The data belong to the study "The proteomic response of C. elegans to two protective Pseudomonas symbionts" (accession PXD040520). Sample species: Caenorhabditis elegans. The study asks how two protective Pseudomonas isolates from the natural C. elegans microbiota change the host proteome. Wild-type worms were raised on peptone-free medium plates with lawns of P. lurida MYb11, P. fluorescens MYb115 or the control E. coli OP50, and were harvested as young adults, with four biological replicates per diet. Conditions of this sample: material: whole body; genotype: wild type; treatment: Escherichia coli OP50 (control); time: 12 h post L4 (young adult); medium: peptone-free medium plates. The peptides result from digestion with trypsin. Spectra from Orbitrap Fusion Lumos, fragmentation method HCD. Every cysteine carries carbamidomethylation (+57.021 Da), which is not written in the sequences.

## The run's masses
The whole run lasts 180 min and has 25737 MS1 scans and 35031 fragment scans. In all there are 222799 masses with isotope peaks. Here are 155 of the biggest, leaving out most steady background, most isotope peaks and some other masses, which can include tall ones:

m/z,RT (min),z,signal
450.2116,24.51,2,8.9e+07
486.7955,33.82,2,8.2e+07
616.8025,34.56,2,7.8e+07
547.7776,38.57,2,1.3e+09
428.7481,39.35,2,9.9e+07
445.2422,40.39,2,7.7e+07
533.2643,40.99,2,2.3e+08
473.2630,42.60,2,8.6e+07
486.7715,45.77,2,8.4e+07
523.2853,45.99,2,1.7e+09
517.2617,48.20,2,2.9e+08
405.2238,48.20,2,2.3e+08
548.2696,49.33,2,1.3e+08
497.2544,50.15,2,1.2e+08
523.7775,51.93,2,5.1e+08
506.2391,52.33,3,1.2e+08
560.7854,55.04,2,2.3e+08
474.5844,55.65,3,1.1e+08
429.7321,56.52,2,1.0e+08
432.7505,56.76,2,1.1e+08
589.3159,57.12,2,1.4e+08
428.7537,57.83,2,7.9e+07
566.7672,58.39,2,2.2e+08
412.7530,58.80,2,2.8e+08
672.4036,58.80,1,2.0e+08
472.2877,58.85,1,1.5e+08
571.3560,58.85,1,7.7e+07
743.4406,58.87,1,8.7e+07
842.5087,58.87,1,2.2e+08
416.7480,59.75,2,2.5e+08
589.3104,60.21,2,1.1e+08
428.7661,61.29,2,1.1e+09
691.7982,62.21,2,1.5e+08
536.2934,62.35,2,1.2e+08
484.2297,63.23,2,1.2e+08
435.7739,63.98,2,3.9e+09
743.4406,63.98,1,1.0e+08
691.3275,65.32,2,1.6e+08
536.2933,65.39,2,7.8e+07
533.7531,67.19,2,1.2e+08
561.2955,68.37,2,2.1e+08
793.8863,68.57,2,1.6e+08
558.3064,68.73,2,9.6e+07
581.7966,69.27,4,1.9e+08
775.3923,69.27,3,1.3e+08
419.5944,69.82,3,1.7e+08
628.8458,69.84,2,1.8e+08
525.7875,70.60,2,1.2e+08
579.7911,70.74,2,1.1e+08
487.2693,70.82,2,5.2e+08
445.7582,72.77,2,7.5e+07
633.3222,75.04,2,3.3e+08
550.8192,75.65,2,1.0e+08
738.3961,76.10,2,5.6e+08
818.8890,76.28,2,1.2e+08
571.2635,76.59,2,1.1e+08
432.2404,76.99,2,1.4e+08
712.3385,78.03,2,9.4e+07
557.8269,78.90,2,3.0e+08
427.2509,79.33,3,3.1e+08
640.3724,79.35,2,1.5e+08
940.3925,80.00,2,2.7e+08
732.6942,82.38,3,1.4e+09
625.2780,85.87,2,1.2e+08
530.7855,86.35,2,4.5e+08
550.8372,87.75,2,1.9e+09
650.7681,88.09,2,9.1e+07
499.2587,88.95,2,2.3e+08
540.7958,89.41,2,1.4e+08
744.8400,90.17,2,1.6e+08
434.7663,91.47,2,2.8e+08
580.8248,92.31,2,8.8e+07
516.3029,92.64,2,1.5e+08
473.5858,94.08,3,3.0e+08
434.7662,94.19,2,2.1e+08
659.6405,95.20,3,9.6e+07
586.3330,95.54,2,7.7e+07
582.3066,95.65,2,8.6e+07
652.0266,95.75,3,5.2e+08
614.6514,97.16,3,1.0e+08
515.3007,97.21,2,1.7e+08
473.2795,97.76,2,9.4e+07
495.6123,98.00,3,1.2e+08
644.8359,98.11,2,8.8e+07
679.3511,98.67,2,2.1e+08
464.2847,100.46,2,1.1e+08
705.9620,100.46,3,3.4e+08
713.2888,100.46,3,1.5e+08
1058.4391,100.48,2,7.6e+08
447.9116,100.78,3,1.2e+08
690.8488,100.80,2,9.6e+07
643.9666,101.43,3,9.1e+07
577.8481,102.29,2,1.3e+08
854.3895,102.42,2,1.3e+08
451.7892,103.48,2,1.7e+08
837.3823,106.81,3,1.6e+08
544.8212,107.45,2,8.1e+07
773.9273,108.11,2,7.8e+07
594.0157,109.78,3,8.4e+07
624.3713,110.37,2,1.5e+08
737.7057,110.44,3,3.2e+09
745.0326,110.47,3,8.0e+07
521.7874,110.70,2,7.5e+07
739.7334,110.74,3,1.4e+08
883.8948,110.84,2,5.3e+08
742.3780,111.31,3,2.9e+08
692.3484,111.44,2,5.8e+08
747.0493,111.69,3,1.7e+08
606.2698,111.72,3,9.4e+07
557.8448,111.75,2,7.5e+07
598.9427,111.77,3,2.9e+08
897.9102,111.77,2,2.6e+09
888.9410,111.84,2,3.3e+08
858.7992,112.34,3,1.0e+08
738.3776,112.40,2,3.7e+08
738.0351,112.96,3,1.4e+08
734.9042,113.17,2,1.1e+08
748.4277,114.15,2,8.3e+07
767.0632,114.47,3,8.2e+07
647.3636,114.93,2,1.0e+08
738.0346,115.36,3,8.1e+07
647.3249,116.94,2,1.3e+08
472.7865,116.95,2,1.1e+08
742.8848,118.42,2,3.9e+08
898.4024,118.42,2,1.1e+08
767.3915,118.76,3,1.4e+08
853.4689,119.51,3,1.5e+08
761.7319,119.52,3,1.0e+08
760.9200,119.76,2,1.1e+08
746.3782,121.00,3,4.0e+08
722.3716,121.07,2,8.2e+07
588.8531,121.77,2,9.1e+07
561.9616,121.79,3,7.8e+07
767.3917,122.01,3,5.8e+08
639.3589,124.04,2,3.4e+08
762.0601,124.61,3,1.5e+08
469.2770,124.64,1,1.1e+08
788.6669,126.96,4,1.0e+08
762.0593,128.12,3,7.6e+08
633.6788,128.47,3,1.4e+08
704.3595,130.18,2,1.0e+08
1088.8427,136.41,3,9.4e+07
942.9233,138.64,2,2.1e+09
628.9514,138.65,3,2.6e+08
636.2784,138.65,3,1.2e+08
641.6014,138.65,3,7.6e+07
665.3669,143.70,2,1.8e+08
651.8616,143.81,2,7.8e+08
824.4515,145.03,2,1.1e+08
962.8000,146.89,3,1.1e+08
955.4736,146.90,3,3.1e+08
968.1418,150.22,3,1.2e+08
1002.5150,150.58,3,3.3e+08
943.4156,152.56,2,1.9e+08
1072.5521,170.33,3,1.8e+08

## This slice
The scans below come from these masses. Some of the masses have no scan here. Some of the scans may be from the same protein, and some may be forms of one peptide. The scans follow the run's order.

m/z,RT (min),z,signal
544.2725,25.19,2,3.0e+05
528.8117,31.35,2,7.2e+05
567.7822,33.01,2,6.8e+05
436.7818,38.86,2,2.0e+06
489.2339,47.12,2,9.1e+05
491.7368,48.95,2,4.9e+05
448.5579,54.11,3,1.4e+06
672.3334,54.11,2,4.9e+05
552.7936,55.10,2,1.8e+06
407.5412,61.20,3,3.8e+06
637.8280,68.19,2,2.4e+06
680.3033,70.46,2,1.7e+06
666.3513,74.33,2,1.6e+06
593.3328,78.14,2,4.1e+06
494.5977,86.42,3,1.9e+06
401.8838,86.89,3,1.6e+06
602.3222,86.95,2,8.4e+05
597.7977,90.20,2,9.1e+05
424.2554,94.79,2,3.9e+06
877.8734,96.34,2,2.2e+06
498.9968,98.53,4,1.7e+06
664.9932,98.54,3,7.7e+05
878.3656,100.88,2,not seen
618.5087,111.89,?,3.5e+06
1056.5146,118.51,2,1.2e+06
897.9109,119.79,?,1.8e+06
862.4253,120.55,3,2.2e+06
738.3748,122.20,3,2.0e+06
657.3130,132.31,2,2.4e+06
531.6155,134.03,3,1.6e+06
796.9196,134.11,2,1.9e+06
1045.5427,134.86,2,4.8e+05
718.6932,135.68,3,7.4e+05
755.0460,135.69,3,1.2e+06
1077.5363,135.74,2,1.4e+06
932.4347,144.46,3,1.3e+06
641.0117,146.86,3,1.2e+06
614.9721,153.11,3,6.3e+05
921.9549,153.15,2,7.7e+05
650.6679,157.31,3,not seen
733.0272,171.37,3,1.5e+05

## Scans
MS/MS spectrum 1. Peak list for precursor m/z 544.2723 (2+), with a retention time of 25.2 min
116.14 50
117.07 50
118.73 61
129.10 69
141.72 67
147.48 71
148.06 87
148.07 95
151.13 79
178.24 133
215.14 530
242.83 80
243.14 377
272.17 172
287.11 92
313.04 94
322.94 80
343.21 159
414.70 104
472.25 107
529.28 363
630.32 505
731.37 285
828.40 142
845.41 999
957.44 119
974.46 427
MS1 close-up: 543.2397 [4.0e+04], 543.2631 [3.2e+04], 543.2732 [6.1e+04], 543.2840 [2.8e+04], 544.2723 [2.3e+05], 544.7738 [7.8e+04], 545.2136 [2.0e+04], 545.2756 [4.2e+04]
Shortlist:
1. IENTTGEAPR (0.99)
Source protein: Eukaryotic translation initiation factor 5B (iffb-1, G5EGT7)
What each peak is: 215.14 [a2] | 243.14 [b2] | 272.17 [y2] | 343.21 [y3] | 414.70 [y8-NH3^2] | 472.25 [y4] | 529.28 [y5] | 630.32 [y6] | 731.37 [y7] | 845.41 [y8] | 957.44 [y9-NH3] | 974.46 [y9]

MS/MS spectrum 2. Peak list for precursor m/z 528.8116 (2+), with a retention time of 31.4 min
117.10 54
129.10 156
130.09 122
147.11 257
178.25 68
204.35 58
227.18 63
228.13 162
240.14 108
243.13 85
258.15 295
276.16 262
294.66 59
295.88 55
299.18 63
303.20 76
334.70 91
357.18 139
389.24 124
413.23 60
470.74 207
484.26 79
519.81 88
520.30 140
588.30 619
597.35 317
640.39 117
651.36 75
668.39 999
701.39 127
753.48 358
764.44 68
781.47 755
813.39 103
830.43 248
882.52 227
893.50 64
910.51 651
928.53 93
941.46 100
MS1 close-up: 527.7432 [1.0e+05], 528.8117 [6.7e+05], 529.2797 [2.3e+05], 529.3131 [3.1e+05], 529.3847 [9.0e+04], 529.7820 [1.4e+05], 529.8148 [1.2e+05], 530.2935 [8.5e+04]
Shortlist:
1. RQQALALEK (0.99)
Source protein: Eukaryotic translation initiation factor 5B (iffb-1, G5EGT7)
What each peak is: 129.10 [y1-H2O] | 130.09 [y1-NH3] | 147.11 [y1] | 243.13 [int(LE)] | 258.15 [y2-H2O] | 276.16 [y2] | 299.18 [b5^2] | 334.70 [b6^2] | 389.24 [y3] | 413.23 [b3] | 484.26 [b4] | 519.81 [prec-H2O^2] | 520.30 [prec-NH3^2] | 597.35 [b5] | 640.39 [a6] | 651.36 [b6-NH3] | 668.39 [b6] | 753.48 [a7] | 764.44 [b7-NH3] | 781.47 [b7] | 882.52 [y8-H2O] | 910.51 [b8]

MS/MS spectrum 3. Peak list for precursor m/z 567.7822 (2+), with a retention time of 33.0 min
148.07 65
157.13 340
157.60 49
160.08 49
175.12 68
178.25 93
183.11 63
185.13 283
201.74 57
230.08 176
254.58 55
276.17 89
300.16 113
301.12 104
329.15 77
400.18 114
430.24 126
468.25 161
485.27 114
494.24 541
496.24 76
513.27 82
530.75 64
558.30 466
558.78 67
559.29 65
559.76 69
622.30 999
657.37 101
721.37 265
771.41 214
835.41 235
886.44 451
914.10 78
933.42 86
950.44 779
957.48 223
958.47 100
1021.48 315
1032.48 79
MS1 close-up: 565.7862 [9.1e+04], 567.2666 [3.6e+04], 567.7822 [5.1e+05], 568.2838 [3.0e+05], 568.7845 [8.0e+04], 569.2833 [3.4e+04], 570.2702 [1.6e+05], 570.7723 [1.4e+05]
Shortlist:
1. IADNVQAM[+15.9949]TR (0.99)
Source protein: C-type LECtin (hrg-11.3, G5ECR0)
What each peak is: 157.13 [a2] | 175.12 [y1] | 185.13 [b2] | 230.08 [int(DN)] | 276.17 [y2] | 300.16 [b3] | 301.12 [int(ADN)] | 329.15 [int(DNV)] | 400.18 [int(ADNV)] | 430.24 [y4-CH4SO] | 485.27 [a5] | 494.24 [y4] | 496.24 [b5-NH3] | 513.27 [b5] | 558.30 [y5-CH4SO] | 558.78 [prec-H2O^2] | 622.30 [y5] | 657.37 [y6-CH4SO] | 721.37 [y6] | 771.41 [y7-CH4SO] | 835.41 [y7] | 886.44 [y8-CH4SO] | 933.42 [y8-NH3] | 950.44 [y8] | 957.48 [y9-CH4SO] | 1021.48 [y9]

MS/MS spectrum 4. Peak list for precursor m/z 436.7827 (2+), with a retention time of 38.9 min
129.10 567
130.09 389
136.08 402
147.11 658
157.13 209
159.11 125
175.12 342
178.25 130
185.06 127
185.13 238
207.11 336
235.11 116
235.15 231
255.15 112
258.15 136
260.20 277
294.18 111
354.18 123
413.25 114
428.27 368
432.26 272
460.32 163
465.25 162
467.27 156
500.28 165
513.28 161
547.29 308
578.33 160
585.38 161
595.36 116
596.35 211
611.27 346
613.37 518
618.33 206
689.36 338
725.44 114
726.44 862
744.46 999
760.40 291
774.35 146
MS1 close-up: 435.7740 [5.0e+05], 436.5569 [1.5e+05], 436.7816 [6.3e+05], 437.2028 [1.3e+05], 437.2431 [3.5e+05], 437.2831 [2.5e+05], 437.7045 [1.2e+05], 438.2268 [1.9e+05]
Shortlist:
1. KGNLSLIK (0.98)
Source protein: Eukaryotic translation initiation factor 5B (iffb-1, G5EGT7)
What each peak is: 129.10 [y1-H2O] | 130.09 [y1-NH3] | 147.11 [y1] | 260.20 [y2] | 413.25 [b4] | 428.27 [prec-NH3^2] | 460.32 [y4] | 500.28 [b5] | 595.36 [b6-H2O] | 596.35 [b6-NH3] | 613.37 [b6] | 744.46 [y7]

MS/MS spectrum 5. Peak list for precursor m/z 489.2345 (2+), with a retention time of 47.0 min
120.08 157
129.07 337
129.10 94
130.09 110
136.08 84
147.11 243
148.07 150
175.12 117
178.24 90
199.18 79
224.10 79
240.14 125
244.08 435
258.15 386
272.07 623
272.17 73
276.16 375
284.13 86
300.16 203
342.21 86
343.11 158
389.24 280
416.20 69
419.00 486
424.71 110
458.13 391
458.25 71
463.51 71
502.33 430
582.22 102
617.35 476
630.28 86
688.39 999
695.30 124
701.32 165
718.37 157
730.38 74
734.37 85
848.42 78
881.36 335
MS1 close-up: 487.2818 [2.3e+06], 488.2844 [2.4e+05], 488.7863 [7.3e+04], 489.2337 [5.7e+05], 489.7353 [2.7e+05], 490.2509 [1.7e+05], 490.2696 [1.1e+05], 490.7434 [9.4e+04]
Shortlist:
1. ECADLIEK (0.99)
Source protein: High mobility group protein hmg-12 (hmg-12, G5EDQ2)
What each peak is: 129.10 [y1-H2O] | 130.09 [y1-NH3] | 147.11 [y1] | 258.15 [y2-H2O] | 272.07 [b2-H2O] | 276.16 [y2] | 300.16 [int(ADL)] | 343.11 [b3-H2O] | 389.24 [y3] | 416.20 [y7-NH3^2] | 424.71 [y7^2] | 458.13 [b4-H2O] | 502.33 [y4] | 617.35 [y5] | 688.39 [y6] | 848.42 [y7]

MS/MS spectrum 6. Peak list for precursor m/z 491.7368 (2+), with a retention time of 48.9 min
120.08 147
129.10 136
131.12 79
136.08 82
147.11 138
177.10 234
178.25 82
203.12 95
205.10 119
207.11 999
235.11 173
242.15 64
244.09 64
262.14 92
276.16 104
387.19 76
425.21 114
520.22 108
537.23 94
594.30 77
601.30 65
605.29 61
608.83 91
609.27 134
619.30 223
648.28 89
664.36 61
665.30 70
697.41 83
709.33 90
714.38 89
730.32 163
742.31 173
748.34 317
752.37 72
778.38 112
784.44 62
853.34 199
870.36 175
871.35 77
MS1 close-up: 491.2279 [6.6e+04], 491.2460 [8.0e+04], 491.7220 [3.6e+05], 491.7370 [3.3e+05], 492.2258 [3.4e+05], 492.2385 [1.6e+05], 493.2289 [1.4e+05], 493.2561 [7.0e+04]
Shortlist:
1. GFLQDQM[+15.9949]K (0.99)
Source protein: Eukaryotic translation initiation factor 5B (iffb-1, G5EGT7)
What each peak is: 120.08 [Imm-F] | 129.10 [y1-H2O] | 147.11 [y1] | 177.10 [a2] | 205.10 [b2] | 537.23 [y4] | 648.28 [y5-NH3] | 665.30 [y5] | 714.38 [y6-CH4SO] | 778.38 [y6]

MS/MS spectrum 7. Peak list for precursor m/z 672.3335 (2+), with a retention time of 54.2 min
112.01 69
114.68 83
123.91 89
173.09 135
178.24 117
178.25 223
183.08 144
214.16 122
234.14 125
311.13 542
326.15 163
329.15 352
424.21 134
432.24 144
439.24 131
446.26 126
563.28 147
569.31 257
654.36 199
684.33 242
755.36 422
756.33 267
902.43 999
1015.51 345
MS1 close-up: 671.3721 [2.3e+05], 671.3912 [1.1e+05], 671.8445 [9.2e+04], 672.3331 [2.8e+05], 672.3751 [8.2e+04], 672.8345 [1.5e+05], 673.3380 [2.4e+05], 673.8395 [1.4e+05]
Shortlist:
1. EAQIFADHEGVK (0.99)
Source protein: Eukaryotic translation initiation factor 5B (iffb-1, G5EGT7)
What each peak is: 173.09 [a2] | 183.08 [b2-H2O] | 311.13 [b3-H2O] | 329.15 [b3] | 424.21 [b4-H2O] | 432.24 [y4] | 563.28 [y10-H2O^2] | 569.31 [y5] | 684.33 [y6] | 755.36 [y7] | 902.43 [y8] | 1015.51 [y9]

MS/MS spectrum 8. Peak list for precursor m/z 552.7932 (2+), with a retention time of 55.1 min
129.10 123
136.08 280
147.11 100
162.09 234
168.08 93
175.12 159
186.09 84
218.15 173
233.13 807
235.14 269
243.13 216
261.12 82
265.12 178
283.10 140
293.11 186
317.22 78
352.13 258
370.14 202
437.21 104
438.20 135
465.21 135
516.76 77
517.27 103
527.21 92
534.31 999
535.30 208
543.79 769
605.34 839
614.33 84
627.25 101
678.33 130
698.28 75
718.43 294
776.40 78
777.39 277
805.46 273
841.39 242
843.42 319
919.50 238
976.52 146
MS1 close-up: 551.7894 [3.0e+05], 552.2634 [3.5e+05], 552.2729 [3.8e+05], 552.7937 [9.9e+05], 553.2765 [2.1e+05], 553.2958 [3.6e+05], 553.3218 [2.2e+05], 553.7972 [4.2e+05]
Shortlist:
1. QGNSLAPVYR (0.99)
Source protein: C-type LECtin (hrg-11.3, G5ECR0)
What each peak is: 136.08 [Imm-Y] | 168.08 [b2-H2O] | 175.12 [y1] | 186.09 [b2] | 283.10 [b3-NH3] | 370.14 [b4-NH3] | 534.31 [y4] | 543.79 [prec-H2O^2] | 605.34 [y5] | 718.43 [y6] | 805.46 [y7] | 919.50 [y8] | 976.52 [y9]

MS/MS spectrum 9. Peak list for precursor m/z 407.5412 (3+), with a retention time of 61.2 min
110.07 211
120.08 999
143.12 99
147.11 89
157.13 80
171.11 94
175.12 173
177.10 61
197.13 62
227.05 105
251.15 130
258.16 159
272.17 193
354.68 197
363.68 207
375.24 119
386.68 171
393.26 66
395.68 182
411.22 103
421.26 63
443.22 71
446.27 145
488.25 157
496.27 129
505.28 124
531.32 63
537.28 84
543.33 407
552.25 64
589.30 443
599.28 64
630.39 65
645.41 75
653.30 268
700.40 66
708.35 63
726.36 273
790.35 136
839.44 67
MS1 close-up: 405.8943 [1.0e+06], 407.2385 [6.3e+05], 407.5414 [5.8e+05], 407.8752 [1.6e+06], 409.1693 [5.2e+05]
Shortlist:
1. FGLLHTTEM[+15.9949]R (0.99)
Source protein: C-type LECtin (hrg-11.3, G5ECR0)
What each peak is: 110.07 [Imm-H] | 120.08 [Imm-F] | 175.12 [y1] | 177.10 [a2] | 258.16 [y2-CH4SO] | 363.68 [y6-CH4SO^2] | 386.68 [y6-H2O^2] | 395.68 [y6^2] | 421.26 [int(GLLH)] | 443.22 [y7-H2O^2] | 488.25 [y4-CH4SO] | 505.28 [y9-CH4SO^2] | 537.28 [y9^2] | 552.25 [y4] | 589.30 [y5-CH4SO] | 653.30 [y5] | 726.36 [y6-CH4SO] | 790.35 [y6] | 839.44 [y7-CH4SO]

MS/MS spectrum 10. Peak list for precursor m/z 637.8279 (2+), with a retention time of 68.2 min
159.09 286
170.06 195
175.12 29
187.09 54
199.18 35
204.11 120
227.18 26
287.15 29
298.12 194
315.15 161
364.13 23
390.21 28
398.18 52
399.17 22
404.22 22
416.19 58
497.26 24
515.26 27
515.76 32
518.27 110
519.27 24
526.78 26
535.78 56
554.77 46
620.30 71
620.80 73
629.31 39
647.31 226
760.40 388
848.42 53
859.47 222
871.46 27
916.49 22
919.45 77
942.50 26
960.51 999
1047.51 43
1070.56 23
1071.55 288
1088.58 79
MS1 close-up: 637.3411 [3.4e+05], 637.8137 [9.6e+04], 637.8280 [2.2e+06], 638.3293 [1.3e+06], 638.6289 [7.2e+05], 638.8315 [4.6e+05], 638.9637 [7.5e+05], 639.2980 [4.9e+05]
Shortlist:
1. WQTVIEQNTR (0.99)
Source protein: C-type LECtin (hrg-11.3, G5ECR0)
What each peak is: 159.09 [Imm-W] | 175.12 [y1] | 287.15 [a2] | 298.12 [b2-NH3] | 315.15 [b2] | 390.21 [y3] | 398.18 [b3-H2O] | 399.17 [b3-NH3] | 416.19 [b3] | 497.26 [b4-H2O] | 515.26 [b4] | 518.27 [y4] | 535.78 [y9-H2O^2] | 629.31 [prec-NH3^2] | 647.31 [y5] | 760.40 [y6] | 859.47 [y7] | 942.50 [y8-H2O] | 960.51 [y8] | 1070.56 [y9-H2O] | 1071.55 [y9-NH3] | 1088.58 [y9]

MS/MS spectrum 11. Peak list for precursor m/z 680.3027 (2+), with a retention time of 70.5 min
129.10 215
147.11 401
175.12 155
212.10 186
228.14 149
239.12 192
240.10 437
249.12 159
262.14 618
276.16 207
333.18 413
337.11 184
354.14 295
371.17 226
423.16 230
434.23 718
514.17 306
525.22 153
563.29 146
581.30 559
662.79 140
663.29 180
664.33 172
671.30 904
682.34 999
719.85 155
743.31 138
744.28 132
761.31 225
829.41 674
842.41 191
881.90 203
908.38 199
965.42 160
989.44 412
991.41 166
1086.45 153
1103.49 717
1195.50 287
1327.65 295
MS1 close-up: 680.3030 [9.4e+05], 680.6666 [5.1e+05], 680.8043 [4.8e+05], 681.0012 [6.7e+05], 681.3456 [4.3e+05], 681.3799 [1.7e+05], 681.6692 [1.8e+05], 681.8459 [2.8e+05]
Shortlist:
1. QQNCFTFTADK (0.99)
Source protein: C-type LECtin (hrg-11.3, G5ECR0)
What each peak is: 129.10 [y1-H2O] | 147.11 [y1] | 239.12 [b2-H2O] | 240.10 [b2-NH3] | 249.12 [int(FT)] | 262.14 [y2] | 333.18 [y3] | 354.14 [b3-NH3] | 371.17 [b3] | 434.23 [y4] | 514.17 [b4-NH3] | 563.29 [y5-H2O] | 581.30 [y5] | 664.33 [y6-H2O] | 671.30 [prec-H2O^2] | 682.34 [y6] | 761.31 [b6-H2O] | 829.41 [y7] | 908.38 [b7-H2O] | 989.44 [y8] | 1103.49 [y9] | 1195.50 [b10-H2O]

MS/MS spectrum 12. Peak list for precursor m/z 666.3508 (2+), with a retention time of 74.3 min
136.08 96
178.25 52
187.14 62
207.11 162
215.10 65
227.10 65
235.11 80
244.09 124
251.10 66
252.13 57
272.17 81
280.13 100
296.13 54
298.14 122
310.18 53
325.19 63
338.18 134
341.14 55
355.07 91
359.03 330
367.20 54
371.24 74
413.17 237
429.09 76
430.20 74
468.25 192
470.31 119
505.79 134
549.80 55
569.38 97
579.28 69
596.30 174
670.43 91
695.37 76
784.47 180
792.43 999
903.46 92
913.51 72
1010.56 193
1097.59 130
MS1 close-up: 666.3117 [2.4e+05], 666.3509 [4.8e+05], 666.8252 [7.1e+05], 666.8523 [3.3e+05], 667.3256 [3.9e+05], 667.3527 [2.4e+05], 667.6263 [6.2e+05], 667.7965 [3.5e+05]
Shortlist:
1. AYSPENTVVVPR (0.99)
Source protein: Polysaccharide biosynthesis domain-containing protein (CELE_Y54E5A.5, Q9XWK2)
What each peak is: 136.08 [Imm-Y] | 207.11 [a2] | 235.11 [b2] | 272.17 [y2] | 371.24 [y3] | 470.31 [y4] | 505.79 [y9^2] | 569.38 [y5] | 670.43 [y6] | 784.47 [y7] | 913.51 [y8] | 1010.56 [y9] | 1097.59 [y10]

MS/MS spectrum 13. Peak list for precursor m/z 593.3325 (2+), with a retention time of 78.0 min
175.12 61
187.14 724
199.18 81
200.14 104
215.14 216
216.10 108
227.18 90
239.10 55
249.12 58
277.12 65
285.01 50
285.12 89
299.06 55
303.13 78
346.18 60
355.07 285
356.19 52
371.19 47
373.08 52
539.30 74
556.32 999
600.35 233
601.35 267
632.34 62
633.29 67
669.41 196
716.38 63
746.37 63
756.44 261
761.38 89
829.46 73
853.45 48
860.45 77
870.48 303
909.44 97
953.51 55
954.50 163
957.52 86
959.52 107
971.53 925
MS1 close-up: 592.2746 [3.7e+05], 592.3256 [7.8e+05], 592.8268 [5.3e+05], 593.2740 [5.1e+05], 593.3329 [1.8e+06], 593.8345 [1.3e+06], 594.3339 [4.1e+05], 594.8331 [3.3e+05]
Shortlist:
1. TITNSLPLGNR (0.99)
Source protein: C-type LECtin (hrg-11.3, G5ECR0)
What each peak is: 175.12 [y1] | 187.14 [a2] | 215.14 [b2] | 216.10 [int(TN)] | 285.12 [int(TNS-H2O)] | 303.13 [int(TNS)] | 346.18 [y3] | 539.30 [y5-NH3] | 556.32 [y5] | 669.41 [y6] | 756.44 [y7] | 853.45 [y8-NH3] | 870.48 [y8] | 953.51 [y9-H2O] | 954.50 [y9-NH3] | 971.53 [y9]

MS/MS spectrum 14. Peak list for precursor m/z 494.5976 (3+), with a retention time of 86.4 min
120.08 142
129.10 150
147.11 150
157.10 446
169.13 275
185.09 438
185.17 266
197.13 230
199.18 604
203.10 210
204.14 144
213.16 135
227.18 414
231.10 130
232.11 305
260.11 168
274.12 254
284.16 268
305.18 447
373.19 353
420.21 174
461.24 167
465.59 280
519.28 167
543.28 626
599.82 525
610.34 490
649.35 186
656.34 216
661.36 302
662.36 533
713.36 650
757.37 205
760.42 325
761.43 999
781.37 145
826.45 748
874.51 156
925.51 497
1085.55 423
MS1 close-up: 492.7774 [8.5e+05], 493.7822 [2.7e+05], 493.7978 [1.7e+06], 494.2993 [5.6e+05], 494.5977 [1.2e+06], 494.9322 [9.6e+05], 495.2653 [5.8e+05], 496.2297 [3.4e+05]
Shortlist:
1. SPVICVLGHVDTGK (0.99)
Source protein: Eukaryotic translation initiation factor 5B (iffb-1, G5EGT7)
What each peak is: 129.10 [y1-H2O] | 147.11 [y1] | 157.10 [a2] | 169.13 [int(PV-CO)] | 185.09 [b2] | 185.17 [int(VI-CO)] | 197.13 [int(PV)] | 204.14 [y2] | 213.16 [int(VI)] | 232.11 [int(CV-CO)] | 260.11 [int(CV)] | 274.12 [int(IC)] | 284.16 [b3] | 305.18 [y3] | 373.19 [int(VIC)] | 420.21 [y4] | 465.59 [y13^3] | 519.28 [y5] | 543.28 [y10^2] | 599.82 [y11^2] | 649.35 [y12^2] | 656.34 [b6] | 713.36 [y7] | 826.45 [b8] | 925.51 [y9] | 1085.55 [y10]

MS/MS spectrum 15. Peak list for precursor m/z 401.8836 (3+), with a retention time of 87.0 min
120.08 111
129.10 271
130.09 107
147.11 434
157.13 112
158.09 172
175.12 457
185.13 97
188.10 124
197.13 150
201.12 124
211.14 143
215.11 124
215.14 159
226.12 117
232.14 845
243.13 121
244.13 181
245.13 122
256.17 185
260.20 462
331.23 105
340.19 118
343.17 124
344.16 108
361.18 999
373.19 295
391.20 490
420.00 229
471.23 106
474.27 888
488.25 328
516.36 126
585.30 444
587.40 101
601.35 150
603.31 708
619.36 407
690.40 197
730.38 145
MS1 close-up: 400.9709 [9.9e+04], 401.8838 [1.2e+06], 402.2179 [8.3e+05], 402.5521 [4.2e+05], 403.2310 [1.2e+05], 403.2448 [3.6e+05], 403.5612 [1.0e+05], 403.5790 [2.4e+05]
Shortlist:
1. DKFPLEIEGR (0.99)
Source protein: Ig-like domain-containing protein (zig-11, Q9BPN5)
What each peak is: 120.08 [Imm-F] | 158.09 [y1-NH3] | 175.12 [y1] | 211.14 [int(PL)] | 215.11 [y2-NH3] | 215.14 [int(LE-CO)] | 226.12 [b2-H2O] | 232.14 [y2] | 243.13 [int(LE)] | 244.13 [b2] | 245.13 [int(FP)] | 340.19 [int(PLE)] | 343.17 [y3-H2O] | 344.16 [y3-NH3] | 361.18 [y3] | 373.19 [b3-H2O] | 391.20 [b3] | 471.23 [b4-NH3] | 474.27 [y4] | 488.25 [b4] | 585.30 [y5-H2O] | 603.31 [y5] | 730.38 [b6]

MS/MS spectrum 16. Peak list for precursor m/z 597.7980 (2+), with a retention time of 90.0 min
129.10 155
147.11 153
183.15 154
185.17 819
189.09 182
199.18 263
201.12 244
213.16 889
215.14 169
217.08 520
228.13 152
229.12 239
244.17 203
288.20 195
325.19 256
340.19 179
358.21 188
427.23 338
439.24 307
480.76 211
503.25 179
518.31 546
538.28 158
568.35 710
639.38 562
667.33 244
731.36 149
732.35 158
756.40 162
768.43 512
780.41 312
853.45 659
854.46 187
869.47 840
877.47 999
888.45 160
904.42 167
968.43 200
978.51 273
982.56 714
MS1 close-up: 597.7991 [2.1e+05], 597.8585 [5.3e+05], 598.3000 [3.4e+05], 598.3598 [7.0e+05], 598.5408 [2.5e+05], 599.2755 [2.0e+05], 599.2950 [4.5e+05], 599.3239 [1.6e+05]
Shortlist:
1. TDTPLEYVEK (0.99)
Source protein: E3 ubiquitin-protein ligase listerin (Y54E10A.11, Q65XX2)
What each peak is: 129.10 [y1-H2O] | 147.11 [y1] | 189.09 [a2] | 217.08 [b2] | 340.19 [int(PLE)] | 439.24 [y7^2] | 480.76 [y8-H2O^2] | 503.25 [int(PLEY)] | 538.28 [y4] | 667.33 [y5] | 731.36 [int(PLEYVE)] | 780.41 [y6] | 877.47 [y7] | 978.51 [y8]

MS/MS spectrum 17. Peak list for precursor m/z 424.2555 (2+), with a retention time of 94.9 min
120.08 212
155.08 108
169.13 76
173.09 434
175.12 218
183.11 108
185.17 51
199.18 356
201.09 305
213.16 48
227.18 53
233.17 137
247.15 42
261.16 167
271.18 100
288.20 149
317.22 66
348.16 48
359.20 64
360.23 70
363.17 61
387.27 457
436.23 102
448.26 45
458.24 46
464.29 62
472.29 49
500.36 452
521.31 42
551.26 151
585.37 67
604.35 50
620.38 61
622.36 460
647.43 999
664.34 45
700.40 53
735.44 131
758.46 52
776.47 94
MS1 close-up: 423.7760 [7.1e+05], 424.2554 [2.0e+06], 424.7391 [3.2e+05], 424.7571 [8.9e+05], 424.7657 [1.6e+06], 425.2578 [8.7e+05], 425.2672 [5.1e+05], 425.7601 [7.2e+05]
Shortlist:
1. AEFLVIR (0.99)
Source protein: High mobility group protein hmg-12 (hmg-12, G5EDQ2)
What each peak is: 120.08 [Imm-F] | 173.09 [a2] | 175.12 [y1] | 185.17 [int(LV-CO)] | 201.09 [b2] | 213.16 [int(LV)] | 233.17 [int(FL-CO)] | 261.16 [int(FL)] | 271.18 [y2-NH3] | 288.20 [y2] | 348.16 [b3] | 360.23 [int(FLV)] | 387.27 [y3] | 500.36 [y4] | 647.43 [y5] | 758.46 [y6-H2O] | 776.47 [y6]

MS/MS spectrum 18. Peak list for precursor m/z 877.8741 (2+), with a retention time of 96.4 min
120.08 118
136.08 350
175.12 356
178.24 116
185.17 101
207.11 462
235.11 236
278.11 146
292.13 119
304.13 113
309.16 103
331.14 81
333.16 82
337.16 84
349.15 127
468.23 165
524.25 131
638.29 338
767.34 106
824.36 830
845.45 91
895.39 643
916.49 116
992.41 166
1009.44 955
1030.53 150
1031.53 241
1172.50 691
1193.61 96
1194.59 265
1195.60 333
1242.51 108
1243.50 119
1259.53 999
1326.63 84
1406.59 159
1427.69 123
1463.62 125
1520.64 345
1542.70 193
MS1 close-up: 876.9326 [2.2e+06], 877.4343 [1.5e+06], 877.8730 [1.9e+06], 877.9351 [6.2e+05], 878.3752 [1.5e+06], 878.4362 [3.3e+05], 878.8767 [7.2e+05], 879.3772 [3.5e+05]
Shortlist:
1. AYGGFSYNAGENSFDR (0.99)
Source protein: C-type LECtin (hrg-11.3, G5ECR0)
What each peak is: 120.08 [Imm-F] | 136.08 [Imm-Y] | 175.12 [y1] | 207.11 [a2] | 235.11 [b2] | 278.11 [int(YN)] | 292.13 [b3] | 331.14 [b4-H2O] | 349.15 [b4] | 524.25 [y4] | 638.29 [y5] | 824.36 [y7] | 895.39 [y8] | 992.41 [y9-NH3] | 1009.44 [y9] | 1172.50 [y10] | 1242.51 [y11-NH3] | 1259.53 [y11] | 1406.59 [y12] | 1463.62 [y13] | 1520.64 [y14]

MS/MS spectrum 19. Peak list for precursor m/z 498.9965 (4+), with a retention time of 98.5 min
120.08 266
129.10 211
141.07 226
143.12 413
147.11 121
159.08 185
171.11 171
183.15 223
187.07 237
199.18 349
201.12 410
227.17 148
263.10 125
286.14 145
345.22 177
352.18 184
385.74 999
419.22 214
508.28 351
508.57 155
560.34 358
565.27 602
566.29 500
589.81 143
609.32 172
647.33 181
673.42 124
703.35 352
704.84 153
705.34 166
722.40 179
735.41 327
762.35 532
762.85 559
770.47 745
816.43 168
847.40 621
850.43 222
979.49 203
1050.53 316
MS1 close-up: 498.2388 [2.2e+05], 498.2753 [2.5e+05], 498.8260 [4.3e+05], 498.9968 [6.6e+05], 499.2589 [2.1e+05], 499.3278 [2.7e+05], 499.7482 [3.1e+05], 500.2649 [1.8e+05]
Shortlist:
1. ADIGLDDDKAYLHFGQSK (0.99)
Source protein: Ig-like domain-containing protein (zig-11, Q9BPN5)
What each peak is: 120.08 [Imm-F] | 129.10 [y1-H2O] | 143.12 [int(IG-CO)] | 147.11 [y1] | 159.08 [a2] | 171.11 [int(IG)] | 187.07 [b2] | 286.14 [int(DIG)] | 352.18 [y6^2] | 419.22 [y4] | 508.57 [y13^3] | 565.27 [y15^3] | 566.29 [y5] | 589.81 [y10^2] | 647.33 [y11^2] | 703.35 [y6] | 704.84 [y12^2] | 705.34 [y12^2+i] | 762.35 [y13^2] | 762.85 [y13^2+i] | 816.43 [y7] | 847.40 [y15^2] | 979.49 [y8] | 1050.53 [y9]

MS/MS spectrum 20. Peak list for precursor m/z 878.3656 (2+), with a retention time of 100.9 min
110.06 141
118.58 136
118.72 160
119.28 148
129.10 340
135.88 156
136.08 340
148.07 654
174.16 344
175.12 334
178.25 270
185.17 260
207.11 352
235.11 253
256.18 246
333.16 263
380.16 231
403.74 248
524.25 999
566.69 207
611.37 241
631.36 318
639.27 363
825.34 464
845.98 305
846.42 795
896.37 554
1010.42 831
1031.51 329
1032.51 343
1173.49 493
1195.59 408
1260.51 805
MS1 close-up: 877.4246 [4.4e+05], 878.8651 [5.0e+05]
Against scan 18, this peptide measures about 0.98 Da heavier. The peaks in common include that scan's b2, y1 and y4. Moved by the same mass: that scan's y5 to 639.27, y7 to 825.34, y8 to 896.37, y9 to 1010.42, y10 to 1173.49.
Shortlist:
1. AYGGFSYNAGEN[+0.9840]SFDR (0.99)
Source protein: C-type LECtin (hrg-11.3, G5ECR0)
What each peak is: 136.08 [Imm-Y] | 175.12 [y1] | 207.11 [a2] | 235.11 [b2] | 524.25 [y4] | 639.27 [y5] | 825.34 [y7] | 896.37 [y8] | 1010.42 [y9] | 1173.49 [y10] | 1260.51 [y11]

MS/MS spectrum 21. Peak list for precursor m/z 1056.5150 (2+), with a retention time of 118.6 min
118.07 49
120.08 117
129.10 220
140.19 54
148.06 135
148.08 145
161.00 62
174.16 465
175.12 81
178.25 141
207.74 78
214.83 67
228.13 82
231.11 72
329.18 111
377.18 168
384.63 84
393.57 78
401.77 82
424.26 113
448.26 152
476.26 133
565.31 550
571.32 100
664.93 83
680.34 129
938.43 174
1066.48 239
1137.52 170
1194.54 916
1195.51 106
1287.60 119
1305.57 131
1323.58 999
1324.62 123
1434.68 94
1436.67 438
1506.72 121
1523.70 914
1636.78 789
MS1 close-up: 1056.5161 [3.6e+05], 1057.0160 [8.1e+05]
Shortlist:
1. FTAGVLSIEGAQEEDAGVYR (0.99)
Source protein: Ig-like domain-containing protein (zig-11, Q9BPN5)
What each peak is: 120.08 [Imm-F] | 175.12 [y1] | 228.13 [int(AGV)] | 231.11 [b2-H2O] | 329.18 [int(TAGV)] | 377.18 [b4] | 476.26 [b5] | 565.31 [y5] | 571.32 [b6-H2O] | 680.34 [y6] | 938.43 [y8] | 1066.48 [y9] | 1137.52 [y10] | 1194.54 [y11] | 1305.57 [y12-H2O] | 1323.58 [y12] | 1436.67 [y13] | 1523.70 [y14] | 1636.78 [y15]

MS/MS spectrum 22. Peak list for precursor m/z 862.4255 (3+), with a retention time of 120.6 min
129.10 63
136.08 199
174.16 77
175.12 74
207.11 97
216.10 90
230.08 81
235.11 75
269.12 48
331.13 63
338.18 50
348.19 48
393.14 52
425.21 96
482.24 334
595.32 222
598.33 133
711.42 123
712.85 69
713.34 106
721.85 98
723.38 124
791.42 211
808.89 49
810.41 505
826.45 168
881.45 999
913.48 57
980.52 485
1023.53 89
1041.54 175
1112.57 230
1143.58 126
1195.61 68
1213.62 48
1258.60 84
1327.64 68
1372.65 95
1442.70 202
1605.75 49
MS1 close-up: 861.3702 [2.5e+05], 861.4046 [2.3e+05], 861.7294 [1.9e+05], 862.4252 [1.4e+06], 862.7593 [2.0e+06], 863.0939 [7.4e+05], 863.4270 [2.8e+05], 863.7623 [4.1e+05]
Shortlist:
1. AYLLHIDSQATNDYVASQIGSYR (0.99)
Source protein: C-type LECtin (hrg-11.3, G5ECR0)
What each peak is: 136.08 [Imm-Y] | 175.12 [y1] | 207.11 [a2] | 216.10 [int(SQ)] | 230.08 [int(ND)] | 235.11 [b2] | 331.13 [int(DSQ)] | 338.18 [y2] | 348.19 [b3] | 393.14 [int(NDY)] | 425.21 [y3] | 482.24 [y4] | 595.32 [y5] | 598.33 [b5] | 711.42 [b6] | 712.85 [b13-H2O^2] | 713.34 [b13-NH3^2] | 721.85 [b13^2] | 723.38 [y6] | 810.41 [y7] | 826.45 [b7] | 881.45 [y8] | 913.48 [b8] | 980.52 [y9] | 1023.53 [b9-H2O] | 1041.54 [b9] | 1112.57 [b10] | 1143.58 [y10] | 1195.61 [b11-H2O] | 1213.62 [b11] | 1258.60 [y11] | 1372.65 [y12] | 1442.70 [b13] | 1605.75 [b14]

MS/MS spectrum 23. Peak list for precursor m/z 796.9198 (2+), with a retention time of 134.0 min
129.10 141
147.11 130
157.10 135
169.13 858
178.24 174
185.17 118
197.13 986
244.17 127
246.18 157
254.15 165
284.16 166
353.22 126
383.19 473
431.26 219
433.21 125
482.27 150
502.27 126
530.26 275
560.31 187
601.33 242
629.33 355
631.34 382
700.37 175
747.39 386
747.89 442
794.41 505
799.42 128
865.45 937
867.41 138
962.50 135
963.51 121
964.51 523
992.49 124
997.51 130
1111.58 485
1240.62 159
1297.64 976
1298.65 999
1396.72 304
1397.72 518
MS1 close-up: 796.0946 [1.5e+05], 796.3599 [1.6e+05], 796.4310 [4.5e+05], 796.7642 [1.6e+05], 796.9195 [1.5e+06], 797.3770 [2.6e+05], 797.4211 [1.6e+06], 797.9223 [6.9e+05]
Shortlist:
1. VPVGEFVAYAENAVK (0.99)
Source protein: High mobility group protein hmg-12 (hmg-12, G5EDQ2)
What each peak is: 129.10 [y1-H2O] | 147.11 [y1] | 157.10 [int(VG)] | 169.13 [a2] | 197.13 [b2] | 246.18 [y2] | 254.15 [int(PVG)] | 353.22 [b4] | 383.19 [int(PVGE)] | 431.26 [y4] | 433.21 [int(VGEF)] | 482.27 [b5] | 530.26 [int(PVGEF)] | 560.31 [y5] | 629.33 [b6] | 631.34 [y6] | 747.39 [y14^2] | 747.89 [y14^2+i] | 794.41 [y7] | 865.45 [y8] | 962.50 [b9] | 964.51 [y9] | 1111.58 [y10] | 1240.62 [y11] | 1297.64 [y12] | 1298.65 [y12+i] | 1396.72 [y13]

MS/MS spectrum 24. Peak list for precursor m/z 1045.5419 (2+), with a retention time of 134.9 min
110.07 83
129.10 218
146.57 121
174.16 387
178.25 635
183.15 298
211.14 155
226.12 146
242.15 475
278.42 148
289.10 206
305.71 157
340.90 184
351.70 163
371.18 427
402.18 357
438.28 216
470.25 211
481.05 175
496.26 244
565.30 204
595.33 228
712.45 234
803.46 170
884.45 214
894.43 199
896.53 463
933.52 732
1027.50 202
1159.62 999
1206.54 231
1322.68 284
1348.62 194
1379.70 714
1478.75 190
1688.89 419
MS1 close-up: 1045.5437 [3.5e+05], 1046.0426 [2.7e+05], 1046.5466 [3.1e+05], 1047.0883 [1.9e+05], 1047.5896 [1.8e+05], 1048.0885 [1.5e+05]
Shortlist:
1. IQCPIVGYPEPQIVWYK (0.99)
Source protein: Ig-like domain-containing protein (zig-11, Q9BPN5)
What each peak is: 129.10 [y1-H2O] | 183.15 [int(PI-CO)] | 211.14 [int(PI)] | 226.12 [int(PQ)] | 242.15 [b2] | 289.10 [int(QC)] | 371.18 [int(CPI)] | 402.18 [b3] | 496.26 [y3] | 565.30 [int(PEPQI)] | 595.33 [y4] | 933.52 [y7] | 1159.62 [y9] | 1322.68 [y10] | 1379.70 [y11] | 1688.89 [y14]

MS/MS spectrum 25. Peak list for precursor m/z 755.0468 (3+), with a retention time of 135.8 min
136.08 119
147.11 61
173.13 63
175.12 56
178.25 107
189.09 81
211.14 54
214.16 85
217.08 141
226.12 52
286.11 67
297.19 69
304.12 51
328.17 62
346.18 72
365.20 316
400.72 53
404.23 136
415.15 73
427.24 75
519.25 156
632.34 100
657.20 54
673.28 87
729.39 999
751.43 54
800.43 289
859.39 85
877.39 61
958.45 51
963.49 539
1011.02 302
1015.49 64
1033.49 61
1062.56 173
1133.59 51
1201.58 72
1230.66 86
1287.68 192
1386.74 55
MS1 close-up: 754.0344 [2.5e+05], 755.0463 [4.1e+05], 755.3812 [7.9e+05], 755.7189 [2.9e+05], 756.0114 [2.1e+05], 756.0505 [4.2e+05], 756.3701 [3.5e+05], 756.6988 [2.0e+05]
Shortlist:
1. SESEPFTVVGPAVYAPLDSAAR (0.99)
Source protein: Ig-like domain-containing protein (zig-11, Q9BPN5)
What each peak is: 136.08 [Imm-Y] | 175.12 [y1] | 189.09 [a2] | 211.14 [int(PL)] | 217.08 [b2] | 226.12 [int(GPA)] | 286.11 [b3-H2O] | 304.12 [b3] | 328.17 [int(PFT-H2O)] | 346.18 [int(PFT)] | 365.20 [y7^2] | 400.72 [y8^2] | 404.23 [y4] | 415.15 [b4-H2O] | 519.25 [y5] | 632.34 [y6] | 729.39 [y7] | 800.43 [y8] | 859.39 [b8-H2O] | 877.39 [b8] | 958.45 [b9-H2O] | 963.49 [y9] | 1015.49 [b10-H2O] | 1033.49 [b10] | 1062.56 [y10] | 1133.59 [y11] | 1201.58 [b12] | 1230.66 [y12] | 1287.68 [y13] | 1386.74 [y14]

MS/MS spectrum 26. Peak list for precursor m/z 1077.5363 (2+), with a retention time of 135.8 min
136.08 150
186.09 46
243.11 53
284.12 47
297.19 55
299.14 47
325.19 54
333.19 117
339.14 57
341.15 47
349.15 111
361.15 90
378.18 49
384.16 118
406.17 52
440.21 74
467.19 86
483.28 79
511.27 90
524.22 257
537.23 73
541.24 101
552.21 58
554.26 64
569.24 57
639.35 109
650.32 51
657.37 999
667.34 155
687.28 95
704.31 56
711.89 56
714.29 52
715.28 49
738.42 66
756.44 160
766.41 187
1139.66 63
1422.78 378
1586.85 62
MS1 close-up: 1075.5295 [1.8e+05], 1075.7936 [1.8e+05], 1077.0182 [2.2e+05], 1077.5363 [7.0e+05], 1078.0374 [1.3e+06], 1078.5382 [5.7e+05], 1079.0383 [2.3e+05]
Shortlist:
1. YGQGYYPGEGVNIVPGGLWK (0.90)
Source protein: C-type LECtin (hrg-11.3, G5ECR0)
What each peak is: 136.08 [Imm-Y] | 186.09 [int(GQ)] | 243.11 [int(GQG)] | 284.12 [int(PGE)] | 325.19 [int(PGGL)] | 333.19 [y2] | 341.15 [int(PGEG)] | 349.15 [b3] | 378.18 [a4] | 384.16 [int(GYY)] | 406.17 [b4] | 440.21 [int(PGEGV)] | 511.27 [int(PGGLW)] | 541.24 [a5] | 552.21 [b5-NH3] | 554.26 [int(PGEGVN)] | 569.24 [b5] | 657.37 [y6] | 711.89 [y14^2] | 714.29 [b6-H2O] | 715.28 [b6-NH3] | 756.44 [y7] | 1139.66 [y11] | 1422.78 [y14]

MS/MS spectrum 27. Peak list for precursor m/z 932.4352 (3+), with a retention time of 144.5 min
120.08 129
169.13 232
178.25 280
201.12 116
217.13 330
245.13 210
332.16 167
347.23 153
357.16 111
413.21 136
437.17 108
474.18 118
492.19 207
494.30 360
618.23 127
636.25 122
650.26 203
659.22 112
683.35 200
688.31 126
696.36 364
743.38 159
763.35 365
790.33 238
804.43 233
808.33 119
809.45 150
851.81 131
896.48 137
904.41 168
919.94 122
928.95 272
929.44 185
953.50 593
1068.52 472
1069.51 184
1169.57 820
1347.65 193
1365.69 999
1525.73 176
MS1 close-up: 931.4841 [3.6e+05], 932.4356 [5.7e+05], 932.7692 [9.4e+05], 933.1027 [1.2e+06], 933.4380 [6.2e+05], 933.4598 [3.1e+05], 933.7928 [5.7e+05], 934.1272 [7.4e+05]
Shortlist:
1. ACTYATISAPFSCPVTDGSLSDFSIK (0.90)
Source protein: C-type LECtin (hrg-11.3, G5ECR0)
What each peak is: 120.08 [Imm-F] | 201.12 [int(IS)] | 217.13 [int(PF-CO)] | 245.13 [int(PF)] | 347.23 [y3] | 413.21 [int(PVTD)] | 492.19 [int(PFSC)] | 494.30 [y4] | 650.26 [b6-H2O] | 683.35 [y13^2] | 696.36 [y6] | 763.35 [b7-H2O] | 896.48 [y8] | 919.94 [y17-H2O^2] | 928.95 [y17^2] | 953.50 [y9] | 1068.52 [y10] | 1169.57 [y11] | 1365.69 [y13] | 1525.73 [y14]

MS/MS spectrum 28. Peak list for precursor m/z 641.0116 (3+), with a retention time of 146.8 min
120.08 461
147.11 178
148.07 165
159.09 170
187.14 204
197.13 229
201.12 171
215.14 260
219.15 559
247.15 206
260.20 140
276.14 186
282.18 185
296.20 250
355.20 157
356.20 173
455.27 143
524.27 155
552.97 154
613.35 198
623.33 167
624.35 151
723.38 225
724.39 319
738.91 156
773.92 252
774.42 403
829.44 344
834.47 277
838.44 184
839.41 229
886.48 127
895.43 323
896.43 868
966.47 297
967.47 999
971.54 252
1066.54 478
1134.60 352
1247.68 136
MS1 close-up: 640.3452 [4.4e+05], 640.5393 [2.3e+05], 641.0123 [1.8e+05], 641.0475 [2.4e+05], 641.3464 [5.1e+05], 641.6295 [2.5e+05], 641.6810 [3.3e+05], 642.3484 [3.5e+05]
Shortlist:
1. VFQADIIYHLQDAFLK (0.99)
Source protein: Eukaryotic translation initiation factor 5B (iffb-1, G5EGT7)
What each peak is: 120.08 [Imm-F] | 147.11 [y1] | 219.15 [a2] | 247.15 [b2] | 260.20 [y2] | 624.35 [y10^2] | 773.92 [y13^2] | 774.42 [y13^2+i] | 829.44 [y14-NH3^2] | 834.47 [y7] | 971.54 [y8] | 1134.60 [y9] | 1247.68 [y10]

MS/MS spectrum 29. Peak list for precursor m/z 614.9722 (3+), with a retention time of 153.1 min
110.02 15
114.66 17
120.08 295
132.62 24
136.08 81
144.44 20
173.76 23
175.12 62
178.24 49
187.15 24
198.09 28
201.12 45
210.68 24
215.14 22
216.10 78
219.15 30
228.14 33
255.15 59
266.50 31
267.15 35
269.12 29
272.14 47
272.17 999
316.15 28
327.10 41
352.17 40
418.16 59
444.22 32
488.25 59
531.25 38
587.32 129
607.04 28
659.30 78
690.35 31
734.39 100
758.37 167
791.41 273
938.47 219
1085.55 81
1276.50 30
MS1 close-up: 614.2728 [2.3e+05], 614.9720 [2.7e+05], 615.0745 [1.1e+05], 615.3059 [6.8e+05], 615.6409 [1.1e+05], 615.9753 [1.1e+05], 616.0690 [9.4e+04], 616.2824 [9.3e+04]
Shortlist:
1. SQSDIQVFFGFVTDPR (0.99)
Source protein: C-type LECtin (hrg-11.3, G5ECR0)
What each peak is: 120.08 [Imm-F] | 175.12 [y1] | 198.09 [b2-H2O] | 201.12 [int(VT)] | 216.10 [b2] | 228.14 [int(QV)] | 255.15 [y2-NH3] | 272.17 [y2] | 316.15 [int(SDI)] | 352.17 [int(FFG)] | 418.16 [b4] | 488.25 [y4] | 531.25 [b5] | 587.32 [y5] | 659.30 [b6] | 734.39 [y6] | 758.37 [b7] | 791.41 [y7] | 938.47 [y8] | 1085.55 [y9]

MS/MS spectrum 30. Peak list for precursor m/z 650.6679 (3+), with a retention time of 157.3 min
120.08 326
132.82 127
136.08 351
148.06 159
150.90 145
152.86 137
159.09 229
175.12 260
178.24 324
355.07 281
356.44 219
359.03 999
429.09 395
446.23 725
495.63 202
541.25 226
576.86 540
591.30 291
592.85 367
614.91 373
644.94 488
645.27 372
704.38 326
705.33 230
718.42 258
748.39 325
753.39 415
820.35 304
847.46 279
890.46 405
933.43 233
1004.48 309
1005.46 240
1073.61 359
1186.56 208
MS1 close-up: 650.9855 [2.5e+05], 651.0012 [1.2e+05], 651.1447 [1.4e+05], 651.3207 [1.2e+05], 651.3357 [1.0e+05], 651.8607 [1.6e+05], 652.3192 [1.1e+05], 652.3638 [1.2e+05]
Shortlist:
1. SGLYEVVVVALDMQPSDK (0.90)
Source protein: C-type LECtin (hrg-11.3, G5ECR0)
What each peak is: 136.08 [Imm-Y] | 446.23 [y4] | 705.33 [y6] | 748.39 [b7] | 820.35 [y7] | 847.46 [b8] | 933.43 [y8] | 1004.48 [y9]

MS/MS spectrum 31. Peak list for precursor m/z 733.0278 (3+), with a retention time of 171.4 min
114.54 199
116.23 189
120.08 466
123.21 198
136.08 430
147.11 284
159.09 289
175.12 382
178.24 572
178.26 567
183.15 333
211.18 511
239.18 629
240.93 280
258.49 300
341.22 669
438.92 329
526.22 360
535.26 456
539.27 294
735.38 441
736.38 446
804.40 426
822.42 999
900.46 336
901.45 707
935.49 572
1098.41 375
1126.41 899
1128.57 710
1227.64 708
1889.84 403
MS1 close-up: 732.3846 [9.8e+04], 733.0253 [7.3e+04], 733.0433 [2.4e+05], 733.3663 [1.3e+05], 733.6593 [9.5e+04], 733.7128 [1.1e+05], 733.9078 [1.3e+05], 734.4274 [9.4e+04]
Shortlist: none found

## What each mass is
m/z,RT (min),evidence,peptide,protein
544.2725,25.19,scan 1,IENTTGEAPR,iffb-1
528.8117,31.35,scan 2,RQQALALEK,iffb-1
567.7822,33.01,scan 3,IADNVQAM[+15.9949]TR,hrg-11.3
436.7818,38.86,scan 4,KGNLSLIK,iffb-1
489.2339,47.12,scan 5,ECADLIEK,hmg-12
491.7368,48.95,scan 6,GFLQDQM[+15.9949]K,iffb-1
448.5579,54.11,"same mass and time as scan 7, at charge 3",EAQIFADHEGVK,iffb-1
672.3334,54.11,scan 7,EAQIFADHEGVK,iffb-1
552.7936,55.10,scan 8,QGNSLAPVYR,hrg-11.3
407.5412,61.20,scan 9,FGLLHTTEM[+15.9949]R,hrg-11.3
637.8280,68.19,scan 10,WQTVIEQNTR,hrg-11.3
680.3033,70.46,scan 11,QQNCFTFTADK,hrg-11.3
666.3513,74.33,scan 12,AYSPENTVVVPR,Polysaccharide biosynthesis domain-containing protein (Q9XWK2)
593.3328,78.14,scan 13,TITNSLPLGNR,hrg-11.3
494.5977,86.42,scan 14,SPVICVLGHVDTGK,iffb-1
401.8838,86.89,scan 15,DKFPLEIEGR,zig-11
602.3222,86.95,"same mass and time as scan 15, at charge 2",DKFPLEIEGR,zig-11
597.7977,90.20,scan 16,TDTPLEYVEK,Y54E10A.11
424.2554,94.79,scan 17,AEFLVIR,hmg-12
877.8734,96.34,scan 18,AYGGFSYNAGENSFDR,hrg-11.3
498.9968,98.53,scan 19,ADIGLDDDKAYLHFGQSK,zig-11
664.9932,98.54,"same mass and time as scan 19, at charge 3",ADIGLDDDKAYLHFGQSK,zig-11
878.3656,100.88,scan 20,AYGGFSYNAGEN[+0.9840]SFDR,hrg-11.3
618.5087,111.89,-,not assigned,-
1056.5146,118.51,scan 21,FTAGVLSIEGAQEEDAGVYR,zig-11
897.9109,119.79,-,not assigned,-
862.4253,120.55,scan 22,AYLLHIDSQATNDYVASQIGSYR,hrg-11.3
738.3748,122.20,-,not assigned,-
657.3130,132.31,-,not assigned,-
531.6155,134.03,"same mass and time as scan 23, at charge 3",VPVGEFVAYAENAVK,hmg-12
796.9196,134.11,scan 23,VPVGEFVAYAENAVK,hmg-12
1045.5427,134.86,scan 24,IQCPIVGYPEPQIVWYK,zig-11
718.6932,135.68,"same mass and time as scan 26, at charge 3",YGQGYYPGEGVNIVPGGLWK,hrg-11.3
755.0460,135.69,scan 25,SESEPFTVVGPAVYAPLDSAAR,zig-11
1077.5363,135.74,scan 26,YGQGYYPGEGVNIVPGGLWK,hrg-11.3
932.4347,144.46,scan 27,ACTYATISAPFSCPVTDGSLSDFSIK,hrg-11.3
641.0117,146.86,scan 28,VFQADIIYHLQDAFLK,iffb-1
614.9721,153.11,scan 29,SQSDIQVFFGFVTDPR,hrg-11.3
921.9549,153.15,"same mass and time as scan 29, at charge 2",SQSDIQVFFGFVTDPR,hrg-11.3
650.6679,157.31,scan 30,SGLYEVVVVALDMQPSDK,hrg-11.3
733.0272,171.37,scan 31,not assigned,-

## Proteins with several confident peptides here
- Scans 1, 2, 4, 6, 7, 14 and 28: 7 peptides of Eukaryotic translation initiation factor 5B (iffb-1, G5EGT7). These scans cover residues 213-220, 289-297, 484-497, 540-547, 898-925 and 1015-1024 of its 1074 residues.
- Scans 3, 8, 9, 10, 11, 13, 18, 20, 22, 26, 27, 29 and 30: 12 peptides of C-type LECtin (hrg-11.3, G5ECR0). These scans cover residues 233-242, 498-507, 882-891, 1132-1142, 1157-1179, 1252-1271, 1287-1302, 1351-1387, 1838-1847, 1962-1977 and 2046-2063 of its 2103 residues.
- Scans 5, 17 and 23: 3 peptides of High mobility group protein hmg-12 (hmg-12, G5EDQ2). These scans cover residues 9-15, 25-32 and 44-58 of its 315 residues.
- Scans 15, 19, 21, 24 and 25: 5 peptides of Ig-like domain-containing protein (zig-11, Q9BPN5). These scans cover residues 89-106, 148-196 and 199-218 of its 304 residues.